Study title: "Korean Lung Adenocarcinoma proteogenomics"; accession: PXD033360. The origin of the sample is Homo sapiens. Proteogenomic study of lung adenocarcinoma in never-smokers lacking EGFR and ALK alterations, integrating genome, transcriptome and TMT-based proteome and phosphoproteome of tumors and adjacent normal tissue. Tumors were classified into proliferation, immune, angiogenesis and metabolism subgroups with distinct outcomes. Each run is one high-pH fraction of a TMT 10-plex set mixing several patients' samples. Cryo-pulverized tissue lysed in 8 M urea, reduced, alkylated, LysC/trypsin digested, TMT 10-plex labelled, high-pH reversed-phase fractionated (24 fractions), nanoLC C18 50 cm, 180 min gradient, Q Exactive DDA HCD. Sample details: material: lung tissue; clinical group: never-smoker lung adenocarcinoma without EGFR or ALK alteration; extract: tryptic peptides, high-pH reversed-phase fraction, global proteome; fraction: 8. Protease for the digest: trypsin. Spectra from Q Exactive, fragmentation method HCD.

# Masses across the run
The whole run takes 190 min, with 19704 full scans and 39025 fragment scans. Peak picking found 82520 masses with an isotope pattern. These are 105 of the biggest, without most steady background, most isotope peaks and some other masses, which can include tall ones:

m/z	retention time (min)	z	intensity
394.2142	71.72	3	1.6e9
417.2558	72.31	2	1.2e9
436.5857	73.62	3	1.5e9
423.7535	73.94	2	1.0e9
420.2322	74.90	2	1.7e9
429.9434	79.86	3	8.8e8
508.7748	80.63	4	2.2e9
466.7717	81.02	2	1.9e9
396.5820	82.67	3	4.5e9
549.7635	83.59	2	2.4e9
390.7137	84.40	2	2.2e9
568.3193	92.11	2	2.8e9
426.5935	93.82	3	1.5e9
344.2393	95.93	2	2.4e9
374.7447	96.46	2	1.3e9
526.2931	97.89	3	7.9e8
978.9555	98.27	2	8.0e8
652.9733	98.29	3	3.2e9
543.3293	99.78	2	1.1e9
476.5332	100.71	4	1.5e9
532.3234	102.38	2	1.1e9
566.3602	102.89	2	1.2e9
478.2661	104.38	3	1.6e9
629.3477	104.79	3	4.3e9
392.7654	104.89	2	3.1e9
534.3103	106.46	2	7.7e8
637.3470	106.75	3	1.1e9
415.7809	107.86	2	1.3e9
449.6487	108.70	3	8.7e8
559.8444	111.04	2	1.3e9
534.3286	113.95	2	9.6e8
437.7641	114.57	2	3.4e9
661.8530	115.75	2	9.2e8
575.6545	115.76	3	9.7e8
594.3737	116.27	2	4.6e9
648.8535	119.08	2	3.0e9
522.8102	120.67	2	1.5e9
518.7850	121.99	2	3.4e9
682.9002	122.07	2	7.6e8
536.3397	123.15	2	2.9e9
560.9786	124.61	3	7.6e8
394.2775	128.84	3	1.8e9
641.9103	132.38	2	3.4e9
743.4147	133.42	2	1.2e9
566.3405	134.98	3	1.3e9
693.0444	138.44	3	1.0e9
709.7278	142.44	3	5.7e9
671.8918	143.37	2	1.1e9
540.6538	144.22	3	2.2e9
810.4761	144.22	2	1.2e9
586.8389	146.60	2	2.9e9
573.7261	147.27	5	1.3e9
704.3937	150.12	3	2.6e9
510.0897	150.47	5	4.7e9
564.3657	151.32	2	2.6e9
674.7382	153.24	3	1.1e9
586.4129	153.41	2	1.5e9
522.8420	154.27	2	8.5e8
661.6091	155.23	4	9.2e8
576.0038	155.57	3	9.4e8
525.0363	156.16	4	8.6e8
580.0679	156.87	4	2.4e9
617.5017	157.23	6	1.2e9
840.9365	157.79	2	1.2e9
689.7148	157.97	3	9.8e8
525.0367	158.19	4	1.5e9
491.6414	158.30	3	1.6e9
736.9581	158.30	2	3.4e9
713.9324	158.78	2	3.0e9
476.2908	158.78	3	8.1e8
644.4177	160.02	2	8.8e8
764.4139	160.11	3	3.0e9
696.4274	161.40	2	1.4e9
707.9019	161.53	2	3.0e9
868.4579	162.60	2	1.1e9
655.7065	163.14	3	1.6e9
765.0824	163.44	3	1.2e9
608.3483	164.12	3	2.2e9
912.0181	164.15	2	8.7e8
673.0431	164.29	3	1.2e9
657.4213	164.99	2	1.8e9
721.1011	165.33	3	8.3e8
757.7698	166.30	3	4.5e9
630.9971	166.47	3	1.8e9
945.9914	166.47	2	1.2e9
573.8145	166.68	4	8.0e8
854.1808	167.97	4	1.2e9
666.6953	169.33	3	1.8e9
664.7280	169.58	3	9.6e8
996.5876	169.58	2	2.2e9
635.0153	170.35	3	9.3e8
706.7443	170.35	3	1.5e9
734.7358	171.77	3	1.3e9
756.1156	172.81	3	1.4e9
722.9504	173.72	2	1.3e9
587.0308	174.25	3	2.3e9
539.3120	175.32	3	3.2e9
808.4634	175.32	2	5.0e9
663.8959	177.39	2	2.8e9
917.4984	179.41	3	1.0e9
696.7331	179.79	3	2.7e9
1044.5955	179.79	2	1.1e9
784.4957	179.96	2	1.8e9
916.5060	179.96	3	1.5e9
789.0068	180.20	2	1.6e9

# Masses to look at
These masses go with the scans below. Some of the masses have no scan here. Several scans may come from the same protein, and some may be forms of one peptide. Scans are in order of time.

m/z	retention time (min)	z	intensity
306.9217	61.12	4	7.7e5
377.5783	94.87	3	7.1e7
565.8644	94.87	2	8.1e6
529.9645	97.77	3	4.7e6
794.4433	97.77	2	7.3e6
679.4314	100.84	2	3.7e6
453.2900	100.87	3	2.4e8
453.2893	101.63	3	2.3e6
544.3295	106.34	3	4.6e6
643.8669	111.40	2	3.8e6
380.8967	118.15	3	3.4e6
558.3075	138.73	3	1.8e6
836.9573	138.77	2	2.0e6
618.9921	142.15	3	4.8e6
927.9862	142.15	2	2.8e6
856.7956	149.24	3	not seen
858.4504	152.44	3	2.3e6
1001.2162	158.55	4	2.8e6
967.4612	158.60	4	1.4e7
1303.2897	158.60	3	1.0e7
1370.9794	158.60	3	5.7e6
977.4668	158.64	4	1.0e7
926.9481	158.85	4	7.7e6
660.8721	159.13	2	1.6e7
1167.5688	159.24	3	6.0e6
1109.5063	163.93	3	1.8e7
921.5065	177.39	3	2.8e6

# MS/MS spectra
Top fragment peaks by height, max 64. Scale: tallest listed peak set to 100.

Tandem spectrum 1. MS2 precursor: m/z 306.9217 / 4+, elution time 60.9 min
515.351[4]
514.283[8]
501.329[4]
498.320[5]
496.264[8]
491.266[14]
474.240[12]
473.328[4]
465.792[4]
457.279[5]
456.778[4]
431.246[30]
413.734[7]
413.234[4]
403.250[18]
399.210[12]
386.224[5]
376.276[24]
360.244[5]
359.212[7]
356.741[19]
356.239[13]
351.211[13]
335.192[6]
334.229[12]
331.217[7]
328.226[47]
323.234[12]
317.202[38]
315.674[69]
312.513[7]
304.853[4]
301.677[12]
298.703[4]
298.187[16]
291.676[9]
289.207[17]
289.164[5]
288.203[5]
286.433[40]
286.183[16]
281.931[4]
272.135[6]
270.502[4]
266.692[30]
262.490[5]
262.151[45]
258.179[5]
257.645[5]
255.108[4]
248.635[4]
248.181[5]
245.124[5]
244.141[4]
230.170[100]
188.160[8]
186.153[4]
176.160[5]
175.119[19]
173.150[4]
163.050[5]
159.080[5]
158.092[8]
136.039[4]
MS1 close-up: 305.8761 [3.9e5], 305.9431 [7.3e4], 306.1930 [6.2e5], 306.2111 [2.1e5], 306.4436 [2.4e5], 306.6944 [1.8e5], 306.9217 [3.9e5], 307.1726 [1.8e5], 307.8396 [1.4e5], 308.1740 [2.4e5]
Best match: [TMT6plex]-EDRVPHSR
Match confidence: almost certain
Also possible: none
Assigned peaks:
  175.119 y(1)
  262.151 y(2)
  399.210 y(3)
  496.264 y(4)
  248.635 y(4)^2+
  359.212 b(1)
  474.240 b(2)
  315.674 b(3)^2+
  413.734 b(5)^2+
  158.092 y(1)-17
  244.141 y(2)-18
  245.124 y(2)-17
  289.164 y(5)-18^2+
  331.217 a(1)
  230.170 whole tag

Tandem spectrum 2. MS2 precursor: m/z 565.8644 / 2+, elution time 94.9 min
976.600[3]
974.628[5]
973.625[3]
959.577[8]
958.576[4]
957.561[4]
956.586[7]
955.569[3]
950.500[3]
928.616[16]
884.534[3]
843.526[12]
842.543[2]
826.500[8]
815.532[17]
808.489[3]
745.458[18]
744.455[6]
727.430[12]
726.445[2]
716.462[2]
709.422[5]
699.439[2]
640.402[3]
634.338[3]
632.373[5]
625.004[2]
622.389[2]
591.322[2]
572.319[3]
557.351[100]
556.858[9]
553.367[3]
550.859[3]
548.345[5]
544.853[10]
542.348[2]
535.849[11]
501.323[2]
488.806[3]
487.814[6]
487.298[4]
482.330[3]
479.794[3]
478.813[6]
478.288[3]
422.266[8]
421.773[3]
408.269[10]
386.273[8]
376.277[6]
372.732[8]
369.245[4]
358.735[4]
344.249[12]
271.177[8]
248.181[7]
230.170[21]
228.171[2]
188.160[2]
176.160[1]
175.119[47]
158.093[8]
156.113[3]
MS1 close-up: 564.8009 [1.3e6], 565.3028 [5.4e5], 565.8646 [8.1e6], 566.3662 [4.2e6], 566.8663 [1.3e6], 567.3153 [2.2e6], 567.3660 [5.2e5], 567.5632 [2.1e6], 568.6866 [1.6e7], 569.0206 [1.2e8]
Best match: [TMT6plex]-RLASSVLR
Match confidence: highly likely
Also possible: none
Assigned peaks:
  175.119 y(1)
  632.373 y(6)
  745.458 y(7)
  386.273 b(1)
  744.455 b(5)
  372.732 b(5)^2+
  843.526 b(6)
  422.266 b(6)^2+
  478.813 b(7)^2+
  158.093 y(1)-17
  271.177 y(2)-17
  482.330 b(2)-17
  553.367 b(3)-17
  640.402 b(4)-17
  726.445 b(5)-18
  727.430 b(5)-17
  826.500 b(6)-17
  716.462 a(5)
  815.532 a(6)
  556.858 precursor-18^2+
  557.351 precursor-17^2+
  230.170 whole tag

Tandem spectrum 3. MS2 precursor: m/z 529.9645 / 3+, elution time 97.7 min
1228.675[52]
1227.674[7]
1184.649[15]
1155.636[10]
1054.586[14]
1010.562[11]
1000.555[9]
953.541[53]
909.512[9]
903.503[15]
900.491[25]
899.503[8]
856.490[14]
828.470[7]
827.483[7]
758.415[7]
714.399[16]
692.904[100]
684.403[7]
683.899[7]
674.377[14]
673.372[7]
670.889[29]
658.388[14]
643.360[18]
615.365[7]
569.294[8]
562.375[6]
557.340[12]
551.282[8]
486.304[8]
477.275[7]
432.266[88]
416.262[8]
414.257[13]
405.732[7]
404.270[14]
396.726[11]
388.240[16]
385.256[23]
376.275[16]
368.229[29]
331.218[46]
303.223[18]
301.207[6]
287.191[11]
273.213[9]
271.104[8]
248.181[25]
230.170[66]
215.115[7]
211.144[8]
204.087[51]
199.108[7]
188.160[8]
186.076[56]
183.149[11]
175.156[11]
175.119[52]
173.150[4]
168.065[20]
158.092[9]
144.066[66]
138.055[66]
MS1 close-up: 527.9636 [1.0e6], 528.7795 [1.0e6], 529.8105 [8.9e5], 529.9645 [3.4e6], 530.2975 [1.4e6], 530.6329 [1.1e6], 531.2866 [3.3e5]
Best match: [TMT6plex]-TTPPTTATPIR and O-linked sugar of composition HexNAc1 (+203.079 Da), position not fixed by the fragments
Match confidence: highly likely
Also possible: none
Assigned peaks:
  175.119 y(1)
  385.256 y(3)
  486.304 y(4)
  557.340 y(5)
  658.388 y(6)
  856.490 y(8)
  953.541 y(9)
  477.275 y(9)^2+
  1054.586 y(10)
  331.218 b(1)
  432.266 b(2)
  828.470 b(6)
  899.503 b(7)
  1000.555 b(8)
  158.092 y(1)-17
  368.229 y(3)-17
  414.257 b(2)-18
  303.223 a(1)
  404.270 a(2)
  138.055 oxonium HexNAc fragment
  144.066 oxonium HexNAc fragment
  168.065 oxonium HexNAc-2H2O
  186.076 oxonium HexNAc-H2O
  204.087 oxonium HexNAc
  692.904 Y0^2+
  183.149 PI-28 internal
  199.108 TP internal
  211.144 PI internal
  569.294 PPTTAT internal
  230.170 whole tag

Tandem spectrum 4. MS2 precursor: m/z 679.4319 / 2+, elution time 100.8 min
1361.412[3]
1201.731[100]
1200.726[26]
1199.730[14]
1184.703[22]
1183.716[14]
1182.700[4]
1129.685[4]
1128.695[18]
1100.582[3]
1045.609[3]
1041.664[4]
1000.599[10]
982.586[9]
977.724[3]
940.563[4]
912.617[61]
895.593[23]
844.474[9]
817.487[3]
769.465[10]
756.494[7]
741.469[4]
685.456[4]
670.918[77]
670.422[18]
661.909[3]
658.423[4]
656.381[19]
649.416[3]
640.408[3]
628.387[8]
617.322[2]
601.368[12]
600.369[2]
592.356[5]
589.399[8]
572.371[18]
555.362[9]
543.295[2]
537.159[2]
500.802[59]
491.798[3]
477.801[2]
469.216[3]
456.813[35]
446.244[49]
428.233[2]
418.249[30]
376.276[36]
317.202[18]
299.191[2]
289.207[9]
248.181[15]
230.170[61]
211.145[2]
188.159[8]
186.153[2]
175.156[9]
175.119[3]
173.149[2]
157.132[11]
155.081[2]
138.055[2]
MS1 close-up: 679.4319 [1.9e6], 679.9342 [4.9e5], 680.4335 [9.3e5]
Best match: [TMT6plex]-SEPLIGRK[TMT6plex]
Match confidence: almost certain
Also possible: none
Assigned peaks:
  376.276 y(1)
  589.399 y(3)
  912.617 y(6)
  456.813 y(6)^2+
  1041.664 y(7)
  317.202 b(1)
  446.244 b(2)
  543.295 b(3)
  656.381 b(4)
  769.465 b(5)
  982.586 b(7)
  491.798 b(7)^2+
  572.371 y(3)-17
  685.456 y(4)-17
  895.593 y(6)-17
  428.233 b(2)-18
  289.207 a(1)
  418.249 a(2)
  628.387 a(4)
  741.469 a(5)
  670.422 precursor-18^2+
  670.918 precursor-17^2+
  211.145 PL internal
  230.170 whole tag

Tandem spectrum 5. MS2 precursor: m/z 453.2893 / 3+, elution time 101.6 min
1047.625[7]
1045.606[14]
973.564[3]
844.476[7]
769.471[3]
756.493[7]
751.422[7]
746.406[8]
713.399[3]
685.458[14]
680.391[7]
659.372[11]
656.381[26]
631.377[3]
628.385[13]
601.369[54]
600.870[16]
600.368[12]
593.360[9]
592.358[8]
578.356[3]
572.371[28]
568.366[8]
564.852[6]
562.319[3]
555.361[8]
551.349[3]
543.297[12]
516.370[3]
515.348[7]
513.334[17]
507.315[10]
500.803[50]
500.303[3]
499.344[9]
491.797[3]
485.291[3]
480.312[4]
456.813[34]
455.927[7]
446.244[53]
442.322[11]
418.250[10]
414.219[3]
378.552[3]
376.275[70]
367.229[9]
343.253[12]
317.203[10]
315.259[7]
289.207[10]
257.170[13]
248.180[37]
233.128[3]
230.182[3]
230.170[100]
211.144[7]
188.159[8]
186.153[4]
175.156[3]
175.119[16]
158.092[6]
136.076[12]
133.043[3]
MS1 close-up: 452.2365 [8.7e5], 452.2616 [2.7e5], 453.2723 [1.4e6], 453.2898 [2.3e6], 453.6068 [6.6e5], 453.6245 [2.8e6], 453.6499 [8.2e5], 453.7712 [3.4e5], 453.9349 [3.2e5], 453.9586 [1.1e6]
The same neutral mass as scan 4, in a different charge state. Recurring here: scan 4's b(1), b(2), b(3), b(4), b(5), b(7)^2+, y(1) and y(6)^2+.
Best match: [TMT6plex]-SEPLIGRK[TMT6plex]
Match confidence: almost certain
Also possible: none
Assigned peaks:
  376.275 y(1)
  456.813 y(6)^2+
  317.203 b(1)
  446.244 b(2)
  543.297 b(3)
  656.381 b(4)
  769.471 b(5)
  491.797 b(7)^2+
  515.348 y(2)-17
  572.371 y(3)-17
  685.458 y(4)-17
  289.207 a(1)
  418.250 a(2)
  628.385 a(4)
  230.170 whole tag

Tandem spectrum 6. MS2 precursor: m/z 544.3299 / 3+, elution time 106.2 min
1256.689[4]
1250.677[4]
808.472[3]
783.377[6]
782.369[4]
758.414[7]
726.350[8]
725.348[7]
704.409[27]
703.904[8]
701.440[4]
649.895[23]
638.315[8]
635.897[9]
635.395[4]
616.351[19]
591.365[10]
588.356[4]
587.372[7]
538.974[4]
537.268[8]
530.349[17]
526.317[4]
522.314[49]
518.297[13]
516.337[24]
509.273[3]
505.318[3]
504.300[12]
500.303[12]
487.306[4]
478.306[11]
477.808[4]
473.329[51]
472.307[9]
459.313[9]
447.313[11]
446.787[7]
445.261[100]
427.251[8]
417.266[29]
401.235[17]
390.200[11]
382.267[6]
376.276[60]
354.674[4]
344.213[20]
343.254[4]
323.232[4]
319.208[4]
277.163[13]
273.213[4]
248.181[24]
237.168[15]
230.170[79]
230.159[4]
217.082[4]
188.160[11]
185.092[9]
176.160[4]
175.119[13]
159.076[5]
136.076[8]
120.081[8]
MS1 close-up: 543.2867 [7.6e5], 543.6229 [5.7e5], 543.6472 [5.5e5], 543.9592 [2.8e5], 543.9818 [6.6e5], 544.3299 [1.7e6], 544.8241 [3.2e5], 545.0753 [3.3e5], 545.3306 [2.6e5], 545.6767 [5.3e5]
Best match: no peptide assigned

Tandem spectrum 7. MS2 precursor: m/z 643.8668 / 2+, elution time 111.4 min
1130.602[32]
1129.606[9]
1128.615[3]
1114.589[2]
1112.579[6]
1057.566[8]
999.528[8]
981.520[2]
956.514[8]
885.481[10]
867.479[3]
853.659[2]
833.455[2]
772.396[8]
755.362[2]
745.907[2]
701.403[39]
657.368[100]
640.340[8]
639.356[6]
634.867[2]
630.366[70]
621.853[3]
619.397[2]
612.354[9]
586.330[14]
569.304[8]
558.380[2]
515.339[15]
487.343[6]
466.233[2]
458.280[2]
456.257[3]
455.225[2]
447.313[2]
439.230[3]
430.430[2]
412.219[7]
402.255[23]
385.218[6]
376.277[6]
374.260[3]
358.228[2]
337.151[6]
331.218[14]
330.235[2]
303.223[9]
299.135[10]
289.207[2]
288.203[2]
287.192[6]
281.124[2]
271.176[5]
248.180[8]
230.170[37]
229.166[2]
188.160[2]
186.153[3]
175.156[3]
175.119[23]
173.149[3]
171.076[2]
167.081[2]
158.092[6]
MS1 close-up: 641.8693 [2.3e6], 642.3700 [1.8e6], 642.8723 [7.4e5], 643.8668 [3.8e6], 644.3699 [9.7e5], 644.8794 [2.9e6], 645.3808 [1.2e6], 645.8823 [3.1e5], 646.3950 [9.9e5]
Best match: [TMT6plex]-TAIDAPSNLR
Match confidence: almost certain
Also possible: none
Assigned peaks:
  175.119 y(1)
  288.203 y(2)
  586.330 y(5)
  657.368 y(6)
  772.396 y(7)
  956.514 y(9)
  331.218 b(1)
  402.255 b(2)
  515.339 b(3)
  630.366 b(4)
  701.403 b(5)
  885.481 b(7)
  999.528 b(8)
  158.092 y(1)-17
  271.176 y(2)-17
  385.218 y(3)-17
  569.304 y(5)-17
  639.356 y(6)-18
  640.340 y(6)-17
  755.362 y(7)-17
  612.354 b(4)-18
  867.479 b(7)-18
  981.520 b(8)-18
  303.223 a(1)
  374.260 a(2)
  487.343 a(3)
  634.867 precursor-18^2+
  281.124 PSN-18 internal
  299.135 PSN internal
  412.219 PSNL internal
  230.170 whole tag

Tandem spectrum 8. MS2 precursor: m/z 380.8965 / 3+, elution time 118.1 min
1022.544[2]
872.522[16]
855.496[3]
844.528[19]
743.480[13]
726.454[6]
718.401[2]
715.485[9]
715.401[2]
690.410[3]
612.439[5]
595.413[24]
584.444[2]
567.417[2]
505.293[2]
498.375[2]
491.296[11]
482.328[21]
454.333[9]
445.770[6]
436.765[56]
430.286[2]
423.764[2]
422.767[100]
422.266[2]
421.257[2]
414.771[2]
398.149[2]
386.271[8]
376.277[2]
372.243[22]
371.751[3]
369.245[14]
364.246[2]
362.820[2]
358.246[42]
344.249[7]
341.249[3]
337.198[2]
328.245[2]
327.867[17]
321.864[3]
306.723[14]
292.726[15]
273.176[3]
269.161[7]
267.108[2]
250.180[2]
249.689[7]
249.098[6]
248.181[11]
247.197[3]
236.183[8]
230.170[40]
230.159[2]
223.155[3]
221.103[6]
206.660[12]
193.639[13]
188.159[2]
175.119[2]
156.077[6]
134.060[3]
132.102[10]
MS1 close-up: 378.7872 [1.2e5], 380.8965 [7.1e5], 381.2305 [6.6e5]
Best match: [TMT6plex]-RILMEHI
Match confidence: almost certain
Also possible: none
Assigned peaks:
  132.102 y(1)
  269.161 y(2)
  386.271 b(1)
  193.639 b(1)^2+
  250.180 b(2)^2+
  612.439 b(3)
  306.723 b(3)^2+
  743.480 b(4)
  372.243 b(4)^2+
  872.522 b(5)
  436.765 b(5)^2+
  505.293 b(6)^2+
  482.328 b(2)-17
  595.413 b(3)-17
  726.454 b(4)-17
  855.496 b(5)-17
  584.444 a(3)
  715.485 a(4)
  844.528 a(5)
  398.149 MEH internal
  230.170 whole tag

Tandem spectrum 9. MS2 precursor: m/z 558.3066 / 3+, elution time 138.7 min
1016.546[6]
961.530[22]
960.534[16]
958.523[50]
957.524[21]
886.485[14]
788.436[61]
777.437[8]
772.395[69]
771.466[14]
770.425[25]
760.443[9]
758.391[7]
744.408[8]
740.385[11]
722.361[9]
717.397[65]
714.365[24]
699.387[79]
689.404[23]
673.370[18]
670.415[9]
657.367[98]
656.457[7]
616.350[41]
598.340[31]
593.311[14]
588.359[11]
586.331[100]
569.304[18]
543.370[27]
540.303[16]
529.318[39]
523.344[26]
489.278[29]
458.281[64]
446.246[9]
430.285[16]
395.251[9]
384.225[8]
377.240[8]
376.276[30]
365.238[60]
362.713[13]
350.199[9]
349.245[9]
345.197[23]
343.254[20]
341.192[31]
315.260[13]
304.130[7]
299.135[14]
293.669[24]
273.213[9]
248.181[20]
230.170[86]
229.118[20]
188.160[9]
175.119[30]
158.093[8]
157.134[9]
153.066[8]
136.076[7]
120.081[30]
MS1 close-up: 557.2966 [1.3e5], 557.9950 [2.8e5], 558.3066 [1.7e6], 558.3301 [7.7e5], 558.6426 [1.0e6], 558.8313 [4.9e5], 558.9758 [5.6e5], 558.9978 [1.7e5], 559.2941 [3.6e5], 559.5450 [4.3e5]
Relative to scan 7, the neutral mass is about 386.18 Da heavier. Shared peaks include scan 7's y(1), y(5), y(6) and y(7). Shifted by that mass: that scan's b(1) to 717.397 (b(5) here), b(2) to 788.436 (b(6) here), b(4) to 1016.546 (b(8) here).
Best match: [TMT6plex]-IDASTAIDAPSNLR
Match confidence: almost certain
Also possible: none
Assigned peaks:
  175.119 y(1)
  489.278 y(4)
  586.331 y(5)
  293.669 y(5)^2+
  657.367 y(6)
  772.395 y(7)
  343.254 b(1)
  458.281 b(2)
  529.318 b(3)
  616.350 b(4)
  717.397 b(5)
  788.436 b(6)
  1016.546 b(8)
  158.093 y(1)-17
  569.304 y(5)-17
  598.340 b(4)-18
  699.387 b(5)-18
  770.425 b(6)-18
  315.260 a(1)
  430.285 a(2)
  588.359 a(4)
  689.404 a(5)
  760.443 a(6)
  229.118 ID internal
  299.135 PSN internal
  230.170 whole tag

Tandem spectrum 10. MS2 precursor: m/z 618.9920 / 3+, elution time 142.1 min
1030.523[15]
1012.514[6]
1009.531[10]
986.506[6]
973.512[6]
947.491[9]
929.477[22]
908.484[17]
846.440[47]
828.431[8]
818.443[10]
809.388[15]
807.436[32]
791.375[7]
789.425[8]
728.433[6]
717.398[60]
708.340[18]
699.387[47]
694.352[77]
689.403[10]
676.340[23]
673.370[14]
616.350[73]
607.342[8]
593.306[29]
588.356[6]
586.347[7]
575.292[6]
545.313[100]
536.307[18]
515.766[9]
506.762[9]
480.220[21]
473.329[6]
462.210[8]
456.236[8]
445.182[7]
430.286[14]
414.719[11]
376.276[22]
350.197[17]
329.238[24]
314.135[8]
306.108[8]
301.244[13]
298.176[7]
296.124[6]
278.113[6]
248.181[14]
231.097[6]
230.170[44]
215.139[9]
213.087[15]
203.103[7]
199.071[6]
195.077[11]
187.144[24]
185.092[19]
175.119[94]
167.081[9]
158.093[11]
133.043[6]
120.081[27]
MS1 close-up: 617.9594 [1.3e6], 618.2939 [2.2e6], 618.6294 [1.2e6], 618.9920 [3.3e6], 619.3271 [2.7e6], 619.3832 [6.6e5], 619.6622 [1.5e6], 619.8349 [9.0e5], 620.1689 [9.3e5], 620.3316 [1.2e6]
Best match: [TMT6plex]-VTDATETTITISW[Dioxidation]R
Match confidence: highly likely
Also possible: none
Assigned peaks:
  175.119 y(1)
  480.220 y(3)
  593.306 y(4)
  694.352 y(5)
  807.436 y(6)
  908.484 y(7)
  1009.531 y(8)
  329.238 b(1)
  430.286 b(2)
  545.313 b(3)
  616.350 b(4)
  717.398 b(5)
  846.440 b(6)
  947.491 b(7)
  158.093 y(1)-17
  462.210 y(3)-18
  575.292 y(4)-18
  676.340 y(5)-18
  789.425 y(6)-18
  699.387 b(5)-18
  828.431 b(6)-18
  929.477 b(7)-18
  1030.523 b(8)-18
  301.244 a(1)
  588.356 a(4)
  689.403 a(5)
  818.443 a(6)
  185.092 TT-18 internal
  187.144 TI-28 internal
  203.103 TT internal
  213.087 TE-18 internal
  215.139 TI internal
  231.097 TE internal
  278.113 SW[Dioxidation]-28 internal
  306.108 SW[Dioxidation] internal
  230.170 whole tag

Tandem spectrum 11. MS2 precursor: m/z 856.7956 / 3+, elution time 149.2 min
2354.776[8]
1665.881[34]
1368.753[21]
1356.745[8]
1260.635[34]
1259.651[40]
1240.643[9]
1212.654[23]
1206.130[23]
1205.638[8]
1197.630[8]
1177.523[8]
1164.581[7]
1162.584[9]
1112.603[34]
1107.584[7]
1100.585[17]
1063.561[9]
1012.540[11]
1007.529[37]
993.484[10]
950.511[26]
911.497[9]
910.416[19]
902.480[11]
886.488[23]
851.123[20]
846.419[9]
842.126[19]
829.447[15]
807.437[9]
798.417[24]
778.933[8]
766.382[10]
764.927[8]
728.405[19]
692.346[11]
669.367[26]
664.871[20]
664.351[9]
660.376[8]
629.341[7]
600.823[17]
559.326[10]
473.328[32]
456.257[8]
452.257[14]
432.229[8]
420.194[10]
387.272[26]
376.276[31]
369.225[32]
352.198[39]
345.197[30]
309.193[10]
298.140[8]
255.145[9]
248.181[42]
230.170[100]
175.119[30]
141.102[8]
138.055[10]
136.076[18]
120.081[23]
Best match: [TMT6plex]-DTLTSRPAQ[Deamidated]GVVTTLENVSPPR
Match confidence: highly likely
Also possible: none
Assigned peaks:
  175.119 y(1)
  369.225 y(3)
  456.257 y(4)
  669.367 y(6)
  798.417 y(7)
  911.497 y(8)
  1012.540 y(9)
  1212.654 y(11)
  1368.753 y(13)
  1665.881 y(16)
  1112.603 y(21)^2+
  345.197 b(1)
  559.326 b(3)
  660.376 b(4)
  452.257 b(6)^2+
  600.823 b(9)^2+
  629.341 b(10)^2+
  1356.745 b(11)
  728.405 b(12)^2+
  778.933 b(13)^2+
  829.447 b(14)^2+
  950.511 b(16)^2+
  1007.529 b(17)^2+
  1100.585 b(19)^2+
  1197.630 b(21)^2+
  255.145 y(2)-17
  352.198 y(3)-17
  902.480 y(17)-18^2+
  886.488 b(6)-17
  1240.643 b(10)-17
  851.123 precursor-17^3+
  298.140 PAQ[Deamidated] internal
  230.170 whole tag

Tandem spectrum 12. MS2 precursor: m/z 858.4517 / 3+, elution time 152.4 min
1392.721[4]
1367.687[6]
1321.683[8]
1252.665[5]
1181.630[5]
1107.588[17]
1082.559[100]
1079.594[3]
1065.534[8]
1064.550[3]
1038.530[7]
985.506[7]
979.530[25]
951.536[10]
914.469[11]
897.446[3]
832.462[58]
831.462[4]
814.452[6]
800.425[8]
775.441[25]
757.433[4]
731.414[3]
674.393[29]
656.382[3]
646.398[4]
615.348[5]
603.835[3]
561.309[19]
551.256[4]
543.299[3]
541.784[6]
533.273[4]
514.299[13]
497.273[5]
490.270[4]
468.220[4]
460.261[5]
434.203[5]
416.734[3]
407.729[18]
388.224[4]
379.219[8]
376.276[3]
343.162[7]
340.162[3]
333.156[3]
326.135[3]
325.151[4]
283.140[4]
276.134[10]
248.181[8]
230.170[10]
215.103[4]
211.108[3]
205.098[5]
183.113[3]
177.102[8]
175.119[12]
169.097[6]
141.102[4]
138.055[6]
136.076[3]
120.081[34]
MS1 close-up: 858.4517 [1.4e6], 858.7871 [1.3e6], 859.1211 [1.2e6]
Best match: [TMT6plex]-TETITGFQVDAVPANGQTPIQ[Deamidated]R
Match confidence: highly likely
Also possible: none
Assigned peaks:
  175.119 y(1)
  514.299 y(4)
  615.348 y(5)
  800.425 y(7)
  914.469 y(8)
  985.506 y(9)
  1082.559 y(10)
  541.784 y(10)^2+
  1181.630 y(11)
  1252.665 y(12)
  1367.687 y(13)
  460.261 b(2)
  561.309 b(3)
  674.393 b(4)
  775.441 b(5)
  832.462 b(6)
  979.530 b(7)
  1107.588 b(8)
  1321.683 b(10)
  1392.721 b(11)
  497.273 y(4)-17
  897.446 y(8)-17
  1064.550 y(10)-18
  1065.534 y(10)-17
  533.273 y(10)-17^2+
  543.299 b(3)-18
  656.382 b(4)-18
  757.433 b(5)-18
  814.452 b(6)-18
  646.398 a(4)
  951.536 a(7)
  1079.594 a(8)
  141.102 PA-28 internal
  169.097 PA internal
  177.102 GF-28 internal
  205.098 GF internal
  215.103 VD internal
  276.134 FQ internal
  283.140 PAN internal
  333.156 GFQ internal
  340.162 PANG internal
  343.162 QVD internal
  434.203 TGFQ internal
  468.220 PANGQ internal
  120.081 immonium F
  230.170 whole tag

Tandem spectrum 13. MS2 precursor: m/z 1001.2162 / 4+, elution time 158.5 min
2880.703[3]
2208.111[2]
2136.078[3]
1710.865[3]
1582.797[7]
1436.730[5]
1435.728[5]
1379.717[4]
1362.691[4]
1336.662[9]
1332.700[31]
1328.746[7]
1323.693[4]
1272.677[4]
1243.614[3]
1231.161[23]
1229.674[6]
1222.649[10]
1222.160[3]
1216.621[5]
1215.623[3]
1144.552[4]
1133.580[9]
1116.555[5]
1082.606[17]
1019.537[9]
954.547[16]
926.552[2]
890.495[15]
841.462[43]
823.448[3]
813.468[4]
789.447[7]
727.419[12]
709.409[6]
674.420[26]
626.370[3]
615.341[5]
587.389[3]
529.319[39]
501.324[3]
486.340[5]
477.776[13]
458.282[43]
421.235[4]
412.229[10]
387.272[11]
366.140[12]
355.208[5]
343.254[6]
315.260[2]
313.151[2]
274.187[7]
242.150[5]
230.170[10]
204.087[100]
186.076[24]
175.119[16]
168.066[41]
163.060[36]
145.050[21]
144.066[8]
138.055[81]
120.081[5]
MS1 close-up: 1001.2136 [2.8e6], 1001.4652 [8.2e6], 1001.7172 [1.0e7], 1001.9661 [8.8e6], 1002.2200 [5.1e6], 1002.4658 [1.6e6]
Best match: [TMT6plex]-LDAPTNLQFVN[Glycan:HexNAc2Hex7]ETDSTVLVR
Match confidence: highly likely
Also possible: none
Assigned peaks:
  175.119 y(1)
  274.187 y(2)
  387.272 y(3)
  486.340 y(4)
  587.389 y(5)
  674.420 y(6)
  789.447 y(7)
  890.495 y(8)
  1019.537 y(9)
  1133.580 y(10)
  1379.717 y(12)
  343.254 b(1)
  458.282 b(2)
  529.319 b(3)
  626.370 b(4)
  727.419 b(5)
  841.462 b(6)
  954.547 b(7)
  1082.606 b(8)
  1229.674 b(9)
  1328.746 b(10)
  1116.555 y(10)-17
  1215.623 y(11)-17
  1362.691 y(12)-17
  709.409 b(5)-18
  823.448 b(6)-18
  315.260 a(1)
  501.324 a(3)
  813.468 a(6)
  926.552 a(7)
  138.055 oxonium HexNAc fragment
  144.066 oxonium HexNAc fragment
  168.066 oxonium HexNAc-2H2O
  186.076 oxonium HexNAc-H2O
  204.087 oxonium HexNAc
  366.140 oxonium HexHexNAc
  1231.161 Y0^2+
  1332.700 Y1^2+
  242.150 LQ internal
  313.151 PTN internal
  120.081 immonium F
  230.170 whole tag
  1216.621 y(11)-17 iso1

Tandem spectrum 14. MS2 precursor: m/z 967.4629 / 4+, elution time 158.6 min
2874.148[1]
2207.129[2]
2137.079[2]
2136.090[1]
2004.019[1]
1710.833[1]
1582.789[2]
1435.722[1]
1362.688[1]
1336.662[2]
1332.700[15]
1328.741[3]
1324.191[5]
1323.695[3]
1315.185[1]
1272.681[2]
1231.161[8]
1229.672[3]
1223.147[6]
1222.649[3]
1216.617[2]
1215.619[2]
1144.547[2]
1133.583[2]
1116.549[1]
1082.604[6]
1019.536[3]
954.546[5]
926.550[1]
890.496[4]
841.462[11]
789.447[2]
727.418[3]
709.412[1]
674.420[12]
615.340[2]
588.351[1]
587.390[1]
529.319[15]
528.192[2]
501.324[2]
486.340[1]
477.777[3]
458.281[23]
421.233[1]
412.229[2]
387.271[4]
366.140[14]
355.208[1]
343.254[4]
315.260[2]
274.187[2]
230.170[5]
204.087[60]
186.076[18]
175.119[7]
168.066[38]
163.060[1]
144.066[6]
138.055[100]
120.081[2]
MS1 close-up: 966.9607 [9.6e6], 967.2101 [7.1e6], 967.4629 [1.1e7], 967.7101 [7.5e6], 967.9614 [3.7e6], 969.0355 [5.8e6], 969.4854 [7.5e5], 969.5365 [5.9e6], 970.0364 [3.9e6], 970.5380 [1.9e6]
Best match: [TMT6plex]-LDAPTNLQFVNETDSTVLVR, glycosylated (about 1404 Da of glycan, composition uncertain), taking the precursor as the M+2 isotope peak
Match confidence: highly likely
Also possible: none
Assigned peaks:
  175.119 y(1)
  274.187 y(2)
  387.271 y(3)
  486.340 y(4)
  587.390 y(5)
  674.420 y(6)
  789.447 y(7)
  890.496 y(8)
  1019.536 y(9)
  1133.583 y(10)
  343.254 b(1)
  458.281 b(2)
  529.319 b(3)
  727.418 b(5)
  841.462 b(6)
  954.546 b(7)
  1082.604 b(8)
  1229.672 b(9)
  1328.741 b(10)
  1116.549 y(10)-17
  1215.619 y(11)-17
  1362.688 y(12)-17
  709.412 b(5)-18
  315.260 a(1)
  501.324 a(3)
  926.550 a(7)
  138.055 oxonium HexNAc fragment
  144.066 oxonium HexNAc fragment
  168.066 oxonium HexNAc-2H2O
  186.076 oxonium HexNAc-H2O
  204.087 oxonium HexNAc
  366.140 oxonium HexHexNAc
  528.192 oxonium Hex2HexNAc
  1231.161 Y0^2+
  1332.700 Y1^2+
  120.081 immonium F
  230.170 whole tag
  1216.617 y(11)-17 iso1

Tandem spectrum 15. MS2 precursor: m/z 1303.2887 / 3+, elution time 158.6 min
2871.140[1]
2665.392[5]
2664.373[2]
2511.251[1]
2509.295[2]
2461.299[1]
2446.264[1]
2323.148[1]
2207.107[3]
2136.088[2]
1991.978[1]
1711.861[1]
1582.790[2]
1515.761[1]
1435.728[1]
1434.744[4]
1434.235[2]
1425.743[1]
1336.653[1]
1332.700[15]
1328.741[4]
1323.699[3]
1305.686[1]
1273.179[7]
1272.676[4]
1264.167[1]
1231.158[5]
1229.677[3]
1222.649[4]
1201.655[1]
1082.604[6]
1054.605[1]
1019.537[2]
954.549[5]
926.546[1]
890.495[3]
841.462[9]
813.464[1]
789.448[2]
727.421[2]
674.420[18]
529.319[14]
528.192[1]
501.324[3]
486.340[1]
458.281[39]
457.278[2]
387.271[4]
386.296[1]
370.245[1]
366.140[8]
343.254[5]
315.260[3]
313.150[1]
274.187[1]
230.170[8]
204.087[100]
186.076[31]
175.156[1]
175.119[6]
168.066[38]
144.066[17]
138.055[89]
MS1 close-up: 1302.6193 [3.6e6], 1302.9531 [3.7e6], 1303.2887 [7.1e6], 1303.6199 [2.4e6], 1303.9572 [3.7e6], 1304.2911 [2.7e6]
Best match: [TMT6plex]-LDAPTNLQFVNETDSTVLVR, glycosylated (about 1445 Da of glycan, composition uncertain), taking the precursor as the M+2 isotope peak
Match confidence: highly likely
Also possible: none
Assigned peaks:
  175.119 y(1)
  274.187 y(2)
  387.271 y(3)
  486.340 y(4)
  674.420 y(6)
  789.448 y(7)
  890.495 y(8)
  1019.537 y(9)
  343.254 b(1)
  458.281 b(2)
  529.319 b(3)
  727.421 b(5)
  841.462 b(6)
  954.549 b(7)
  1082.604 b(8)
  1229.677 b(9)
  1328.741 b(10)
  370.245 y(3)-17
  315.260 a(1)
  501.324 a(3)
  813.464 a(6)
  926.546 a(7)
  1054.605 a(8)
  138.055 oxonium HexNAc fragment
  144.066 oxonium HexNAc fragment
  168.066 oxonium HexNAc-2H2O
  186.076 oxonium HexNAc-H2O
  204.087 oxonium HexNAc
  366.140 oxonium HexHexNAc
  528.192 oxonium Hex2HexNAc
  1231.158 Y0^2+
  1332.700 Y1^2+
  1434.235 Y2^2+
  2461.299 Y0
  2664.373 Y1
  313.150 PTN internal
  230.170 whole tag
  1434.744 Y2^2+ iso1
  2665.392 Y1 iso1

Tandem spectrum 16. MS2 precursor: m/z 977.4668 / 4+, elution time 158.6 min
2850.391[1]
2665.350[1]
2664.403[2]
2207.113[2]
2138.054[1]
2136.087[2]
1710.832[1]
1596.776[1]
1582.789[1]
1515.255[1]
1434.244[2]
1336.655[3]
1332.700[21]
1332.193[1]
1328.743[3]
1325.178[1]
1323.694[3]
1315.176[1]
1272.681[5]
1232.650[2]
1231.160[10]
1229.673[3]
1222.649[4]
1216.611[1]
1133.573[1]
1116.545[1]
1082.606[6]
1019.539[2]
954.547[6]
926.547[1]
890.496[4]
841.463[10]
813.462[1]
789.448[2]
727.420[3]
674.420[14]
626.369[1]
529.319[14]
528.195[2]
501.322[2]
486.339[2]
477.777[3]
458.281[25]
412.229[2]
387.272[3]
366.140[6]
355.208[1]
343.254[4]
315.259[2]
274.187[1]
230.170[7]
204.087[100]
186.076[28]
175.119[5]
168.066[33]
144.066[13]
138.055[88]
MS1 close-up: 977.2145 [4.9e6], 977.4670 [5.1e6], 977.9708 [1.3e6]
Best match: [TMT6plex]-LDAPTNLQFVNETDSTVLVR, glycosylated (about 1445 Da of glycan, composition uncertain), taking the precursor as the M+1 isotope peak
Match confidence: highly likely
Also possible: none
Assigned peaks:
  175.119 y(1)
  274.187 y(2)
  387.272 y(3)
  486.339 y(4)
  674.420 y(6)
  789.448 y(7)
  890.496 y(8)
  1019.539 y(9)
  1133.573 y(10)
  1232.650 y(11)
  343.254 b(1)
  458.281 b(2)
  529.319 b(3)
  626.369 b(4)
  727.420 b(5)
  841.463 b(6)
  954.547 b(7)
  1082.606 b(8)
  1229.673 b(9)
  1328.743 b(10)
  1116.545 y(10)-17
  315.259 a(1)
  501.322 a(3)
  813.462 a(6)
  926.547 a(7)
  138.055 oxonium HexNAc fragment
  144.066 oxonium HexNAc fragment
  168.066 oxonium HexNAc-2H2O
  186.076 oxonium HexNAc-H2O
  204.087 oxonium HexNAc
  366.140 oxonium HexHexNAc
  528.195 oxonium Hex2HexNAc
  1231.160 Y0^2+
  1332.700 Y1^2+
  1434.244 Y2^2+
  1515.255 Y3^2+
  2664.403 Y1
  230.170 whole tag

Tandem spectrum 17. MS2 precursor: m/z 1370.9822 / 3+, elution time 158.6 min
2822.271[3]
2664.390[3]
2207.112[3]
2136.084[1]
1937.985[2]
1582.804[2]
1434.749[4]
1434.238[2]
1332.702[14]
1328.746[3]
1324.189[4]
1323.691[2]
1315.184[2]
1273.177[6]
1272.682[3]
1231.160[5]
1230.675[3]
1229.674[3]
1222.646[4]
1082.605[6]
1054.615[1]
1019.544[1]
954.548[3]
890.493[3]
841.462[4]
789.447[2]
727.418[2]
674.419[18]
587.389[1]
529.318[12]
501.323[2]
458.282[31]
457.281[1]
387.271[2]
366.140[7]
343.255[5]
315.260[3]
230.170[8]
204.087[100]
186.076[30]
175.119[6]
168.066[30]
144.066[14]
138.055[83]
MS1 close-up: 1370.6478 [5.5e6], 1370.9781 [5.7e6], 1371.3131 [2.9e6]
Best match: [TMT6plex]-LDAPTNLQFVNETDSTVLVR plus an N-glycan near 1648 Da; its composition is open, taking the precursor as the M+2 isotope peak
Match confidence: highly likely
Also possible: none
Assigned peaks:
  175.119 y(1)
  387.271 y(3)
  587.389 y(5)
  674.419 y(6)
  789.447 y(7)
  890.493 y(8)
  1019.544 y(9)
  343.255 b(1)
  458.282 b(2)
  529.318 b(3)
  727.418 b(5)
  841.462 b(6)
  954.548 b(7)
  1082.605 b(8)
  1229.674 b(9)
  1328.746 b(10)
  315.260 a(1)
  501.323 a(3)
  1054.615 a(8)
  138.055 oxonium HexNAc fragment
  144.066 oxonium HexNAc fragment
  168.066 oxonium HexNAc-2H2O
  186.076 oxonium HexNAc-H2O
  204.087 oxonium HexNAc
  366.140 oxonium HexHexNAc
  1231.160 Y0^2+
  1332.702 Y1^2+
  1434.238 Y2^2+
  2664.390 Y1
  230.170 whole tag
  1230.675 b(9) iso1
  1434.749 Y2^2+ iso1

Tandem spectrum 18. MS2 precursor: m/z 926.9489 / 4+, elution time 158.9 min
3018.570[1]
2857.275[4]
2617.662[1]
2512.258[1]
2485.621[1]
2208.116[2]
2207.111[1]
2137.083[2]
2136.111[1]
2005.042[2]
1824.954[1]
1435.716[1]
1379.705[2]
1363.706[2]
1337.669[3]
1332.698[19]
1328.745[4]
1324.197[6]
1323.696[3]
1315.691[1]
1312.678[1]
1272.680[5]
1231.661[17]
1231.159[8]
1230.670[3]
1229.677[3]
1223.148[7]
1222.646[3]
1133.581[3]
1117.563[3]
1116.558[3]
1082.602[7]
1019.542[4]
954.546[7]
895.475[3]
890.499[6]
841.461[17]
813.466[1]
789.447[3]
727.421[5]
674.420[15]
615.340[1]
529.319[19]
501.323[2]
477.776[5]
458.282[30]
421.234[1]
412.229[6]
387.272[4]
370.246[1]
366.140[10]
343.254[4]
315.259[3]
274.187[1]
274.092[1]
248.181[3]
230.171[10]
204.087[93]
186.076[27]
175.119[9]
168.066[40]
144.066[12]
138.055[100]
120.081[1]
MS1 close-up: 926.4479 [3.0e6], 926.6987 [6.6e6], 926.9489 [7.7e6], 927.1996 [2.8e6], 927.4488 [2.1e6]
Best match: [TMT6plex]-LDAPTNLQFVNETDSTVLVR with an N-glycan of about 1241 Da, composition not settled, taking the precursor as the M+2 isotope peak
Match confidence: highly likely
Also possible: none
Assigned peaks:
  175.119 y(1)
  274.187 y(2)
  387.272 y(3)
  674.420 y(6)
  789.447 y(7)
  890.499 y(8)
  1019.542 y(9)
  1133.581 y(10)
  1379.705 y(12)
  343.254 b(1)
  458.282 b(2)
  529.319 b(3)
  727.421 b(5)
  841.461 b(6)
  954.546 b(7)
  1082.602 b(8)
  1229.677 b(9)
  1328.745 b(10)
  370.246 y(3)-17
  1116.558 y(10)-17
  315.259 a(1)
  501.323 a(3)
  813.466 a(6)
  138.055 oxonium HexNAc fragment
  144.066 oxonium HexNAc fragment
  168.066 oxonium HexNAc-2H2O
  186.076 oxonium HexNAc-H2O
  204.087 oxonium HexNAc
  366.140 oxonium HexHexNAc
  1231.159 Y0^2+
  1332.698 Y1^2+
  120.081 immonium F
  230.171 whole tag
  1117.563 y(10)-17 iso1
  1230.670 b(9) iso1
  1231.661 Y0^2+ iso1

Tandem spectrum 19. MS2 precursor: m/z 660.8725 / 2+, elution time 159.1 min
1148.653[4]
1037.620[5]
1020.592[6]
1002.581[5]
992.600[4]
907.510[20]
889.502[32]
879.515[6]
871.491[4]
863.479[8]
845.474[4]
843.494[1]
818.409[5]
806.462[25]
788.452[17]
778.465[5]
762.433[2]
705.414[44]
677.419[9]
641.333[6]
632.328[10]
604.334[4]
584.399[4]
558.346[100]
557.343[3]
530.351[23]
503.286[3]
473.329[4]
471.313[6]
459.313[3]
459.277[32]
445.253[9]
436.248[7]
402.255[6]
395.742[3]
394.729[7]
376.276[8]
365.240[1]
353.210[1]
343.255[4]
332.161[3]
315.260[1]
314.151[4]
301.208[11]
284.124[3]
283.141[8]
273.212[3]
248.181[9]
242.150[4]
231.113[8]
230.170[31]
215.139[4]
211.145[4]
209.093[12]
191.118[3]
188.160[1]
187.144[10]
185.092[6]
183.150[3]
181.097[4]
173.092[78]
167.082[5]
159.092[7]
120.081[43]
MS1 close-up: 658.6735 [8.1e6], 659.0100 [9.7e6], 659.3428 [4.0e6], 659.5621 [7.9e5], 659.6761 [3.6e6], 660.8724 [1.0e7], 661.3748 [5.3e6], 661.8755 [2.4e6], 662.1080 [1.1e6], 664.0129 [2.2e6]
Best match: [TMT6plex]-ATGVFTTLQPG
Match confidence: almost certain
Also possible: none
Assigned peaks:
  173.092 y(2)
  301.208 b(1)
  402.255 b(2)
  459.277 b(3)
  558.346 b(4)
  705.414 b(5)
  806.462 b(6)
  907.510 b(7)
  1020.592 b(8)
  1148.653 b(9)
  283.141 y(3)-18
  284.124 y(3)-17
  788.452 b(6)-18
  889.502 b(7)-18
  1002.581 b(8)-18
  273.212 a(1)
  530.351 a(4)
  677.419 a(5)
  778.465 a(6)
  879.515 a(7)
  992.600 a(8)
  187.144 TL-28 internal
  215.139 TL internal
  242.150 LQ internal
  120.081 immonium F
  230.170 whole tag

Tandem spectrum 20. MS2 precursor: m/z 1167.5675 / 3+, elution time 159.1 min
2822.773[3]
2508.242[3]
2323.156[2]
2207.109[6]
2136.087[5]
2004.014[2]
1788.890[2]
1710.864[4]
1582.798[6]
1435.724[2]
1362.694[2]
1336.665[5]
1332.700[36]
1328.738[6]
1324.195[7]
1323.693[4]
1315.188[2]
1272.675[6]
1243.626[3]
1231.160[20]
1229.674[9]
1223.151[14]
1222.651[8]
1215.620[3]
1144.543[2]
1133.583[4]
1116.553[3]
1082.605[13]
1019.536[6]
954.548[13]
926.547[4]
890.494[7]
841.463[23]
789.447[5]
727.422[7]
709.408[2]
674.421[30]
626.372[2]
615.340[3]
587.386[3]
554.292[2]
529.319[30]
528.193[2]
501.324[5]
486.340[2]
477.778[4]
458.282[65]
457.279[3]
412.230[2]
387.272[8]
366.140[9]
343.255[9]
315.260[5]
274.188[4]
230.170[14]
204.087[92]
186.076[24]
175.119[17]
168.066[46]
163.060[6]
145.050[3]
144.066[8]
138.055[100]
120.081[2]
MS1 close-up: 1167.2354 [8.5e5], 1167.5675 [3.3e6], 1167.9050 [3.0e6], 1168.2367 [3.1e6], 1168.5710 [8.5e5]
Best match: [TMT6plex]-LDAPTNLQFVNETDSTVLVR with an N-glycan of about 1038 Da, composition not settled, taking the precursor as the M+1 isotope peak
Match confidence: highly likely
Also possible: none
Assigned peaks:
  175.119 y(1)
  274.188 y(2)
  387.272 y(3)
  486.340 y(4)
  587.386 y(5)
  674.421 y(6)
  789.447 y(7)
  890.494 y(8)
  1019.536 y(9)
  1133.583 y(10)
  343.255 b(1)
  458.282 b(2)
  529.319 b(3)
  626.372 b(4)
  727.422 b(5)
  841.463 b(6)
  954.548 b(7)
  1082.605 b(8)
  1229.674 b(9)
  1328.738 b(10)
  1116.553 y(10)-17
  1215.620 y(11)-17
  1362.694 y(12)-17
  709.408 b(5)-18
  315.260 a(1)
  501.324 a(3)
  926.547 a(7)
  138.055 oxonium HexNAc fragment
  144.066 oxonium HexNAc fragment
  168.066 oxonium HexNAc-2H2O
  186.076 oxonium HexNAc-H2O
  204.087 oxonium HexNAc
  366.140 oxonium HexHexNAc
  528.193 oxonium Hex2HexNAc
  1231.160 Y0^2+
  1332.700 Y1^2+
  554.292 PTNLQ internal
  120.081 immonium F
  230.170 whole tag

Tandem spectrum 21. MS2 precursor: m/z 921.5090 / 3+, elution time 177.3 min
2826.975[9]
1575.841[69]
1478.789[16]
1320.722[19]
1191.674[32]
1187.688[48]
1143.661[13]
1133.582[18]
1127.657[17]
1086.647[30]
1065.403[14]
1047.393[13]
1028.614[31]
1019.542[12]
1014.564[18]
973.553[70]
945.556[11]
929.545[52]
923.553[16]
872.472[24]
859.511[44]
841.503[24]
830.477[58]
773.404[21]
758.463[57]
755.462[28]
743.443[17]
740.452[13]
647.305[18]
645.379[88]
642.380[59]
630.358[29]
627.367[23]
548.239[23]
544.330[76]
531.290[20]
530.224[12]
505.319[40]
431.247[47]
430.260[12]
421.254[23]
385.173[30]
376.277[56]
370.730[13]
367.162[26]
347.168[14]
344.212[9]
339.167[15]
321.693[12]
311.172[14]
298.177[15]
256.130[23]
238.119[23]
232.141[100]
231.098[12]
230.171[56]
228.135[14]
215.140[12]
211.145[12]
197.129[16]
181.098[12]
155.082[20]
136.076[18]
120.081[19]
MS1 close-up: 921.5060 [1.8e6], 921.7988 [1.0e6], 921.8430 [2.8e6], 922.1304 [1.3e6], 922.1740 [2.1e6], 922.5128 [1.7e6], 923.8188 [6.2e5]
Best match: [TMT6plex]-NSITLTNLTPGTEYVVSIVALN[Deamidated]GR
Match confidence: almost certain
Also possible: none
Assigned peaks:
  232.141 y(2)
  347.168 y(3)
  531.290 y(5)
  630.358 y(6)
  743.443 y(7)
  830.477 y(8)
  929.545 y(9)
  1028.614 y(10)
  1191.674 y(11)
  1320.722 y(12)
  1478.789 y(14)
  1575.841 y(15)
  344.212 b(1)
  431.247 b(2)
  544.330 b(3)
  645.379 b(4)
  758.463 b(5)
  859.511 b(6)
  973.553 b(7)
  1086.647 b(8)
  1187.688 b(9)
  627.367 b(4)-18
  740.452 b(5)-18
  841.503 b(6)-18
  945.556 a(7)
  155.082 PG internal
  197.129 IT-18 internal
  215.140 IT internal
  228.135 NL internal
  231.098 TE internal
  238.119 TPG-18 internal
  256.130 TPG internal
  385.173 PGTE internal
  548.239 PGTEY internal
  647.305 PGTEYV internal
  136.076 immonium Y
  230.171 whole tag

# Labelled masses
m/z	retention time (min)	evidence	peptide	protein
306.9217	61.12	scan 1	[TMT6plex]-EDRVPHSR	FN1
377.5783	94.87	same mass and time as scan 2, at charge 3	[TMT6plex]-RLASSVLR	RPL19
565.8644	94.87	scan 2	[TMT6plex]-RLASSVLR	RPL19
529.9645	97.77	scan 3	[TMT6plex]-TTPPTTATPIR, carrying O-linked sugar of composition HexNAc1 (+203.079 Da) at an undetermined site	FN1
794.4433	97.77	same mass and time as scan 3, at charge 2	[TMT6plex]-TTPPTTATPIR with O-linked sugar of composition HexNAc1 (+203.079 Da) (unlocalised)	FN1
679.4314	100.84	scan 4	[TMT6plex]-SEPLIGRK[TMT6plex]	FN1
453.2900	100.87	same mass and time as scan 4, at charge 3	[TMT6plex]-SEPLIGRK[TMT6plex]	FN1
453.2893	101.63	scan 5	[TMT6plex]-SEPLIGRK[TMT6plex]	FN1
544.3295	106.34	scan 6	unassigned	-
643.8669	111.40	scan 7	[TMT6plex]-TAIDAPSNLR	FN1
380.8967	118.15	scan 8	[TMT6plex]-RILMEHI	RPL19
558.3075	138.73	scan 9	[TMT6plex]-IDASTAIDAPSNLR	FN1
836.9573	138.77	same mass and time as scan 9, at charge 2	[TMT6plex]-IDASTAIDAPSNLR	FN1
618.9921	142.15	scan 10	[TMT6plex]-VTDATETTITISW[Dioxidation]R	FN1
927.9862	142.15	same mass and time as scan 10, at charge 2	[TMT6plex]-VTDATETTITISW[Dioxidation]R	FN1
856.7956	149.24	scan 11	[TMT6plex]-DTLTSRPAQ[Deamidated]GVVTTLENVSPPR	FN1
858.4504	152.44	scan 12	[TMT6plex]-TETITGFQVDAVPANGQTPIQ[Deamidated]R	FN1
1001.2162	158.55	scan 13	[TMT6plex]-LDAPTNLQFVN[Glycan:HexNAc2Hex7]ETDSTVLVR	FN1
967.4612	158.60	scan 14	[TMT6plex]-LDAPTNLQFVNETDSTVLVR with an N-glycan of about 1404 Da, composition not settled, taking the precursor as the M+2 isotope peak	FN1
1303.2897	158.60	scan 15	[TMT6plex]-LDAPTNLQFVNETDSTVLVR with an N-glycan of about 1445 Da, composition not settled, taking the precursor as the M+2 isotope peak	FN1
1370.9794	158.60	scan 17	[TMT6plex]-LDAPTNLQFVNETDSTVLVR carrying about 1648 Da of N-glycan of unsettled composition, taking the precursor as the M+2 isotope peak	FN1
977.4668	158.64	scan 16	[TMT6plex]-LDAPTNLQFVNETDSTVLVR, glycosylated (about 1445 Da of glycan, composition uncertain), taking the precursor as the M+1 isotope peak	FN1
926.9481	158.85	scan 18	[TMT6plex]-LDAPTNLQFVNETDSTVLVR carrying about 1241 Da of N-glycan of unsettled composition, taking the precursor as the M+2 isotope peak	FN1
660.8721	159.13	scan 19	[TMT6plex]-ATGVFTTLQPG	FN1
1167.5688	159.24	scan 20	[TMT6plex]-LDAPTNLQFVNETDSTVLVR plus an N-glycan near 1038 Da; its composition is open, taking the precursor as the M+1 isotope peak	FN1
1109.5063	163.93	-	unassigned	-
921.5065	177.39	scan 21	[TMT6plex]-NSITLTNLTPGTEYVVSIVALN[Deamidated]GR	FN1

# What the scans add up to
- Scans 1, 3, 4, 5, 7, 9, 10, 11, 12, 13, 14, 15, 16, 17, 18, 19, 20 and 21: 11 peptides of Fibronectin (FN1, P02751). These scans cover residues 997-1016, 1078-1088, 1494-1525, 1888-1909, 1913-1926, 1929-1950, 1988-2001, 2073-2080 and 2151-2161 of its 2477 residues.
- Scans 2 and 8: 2 peptides of Large ribosomal subunit protein eL19 (RPL19, P84098). These scans cover residues 9-16 and 136-142 of its 196 residues.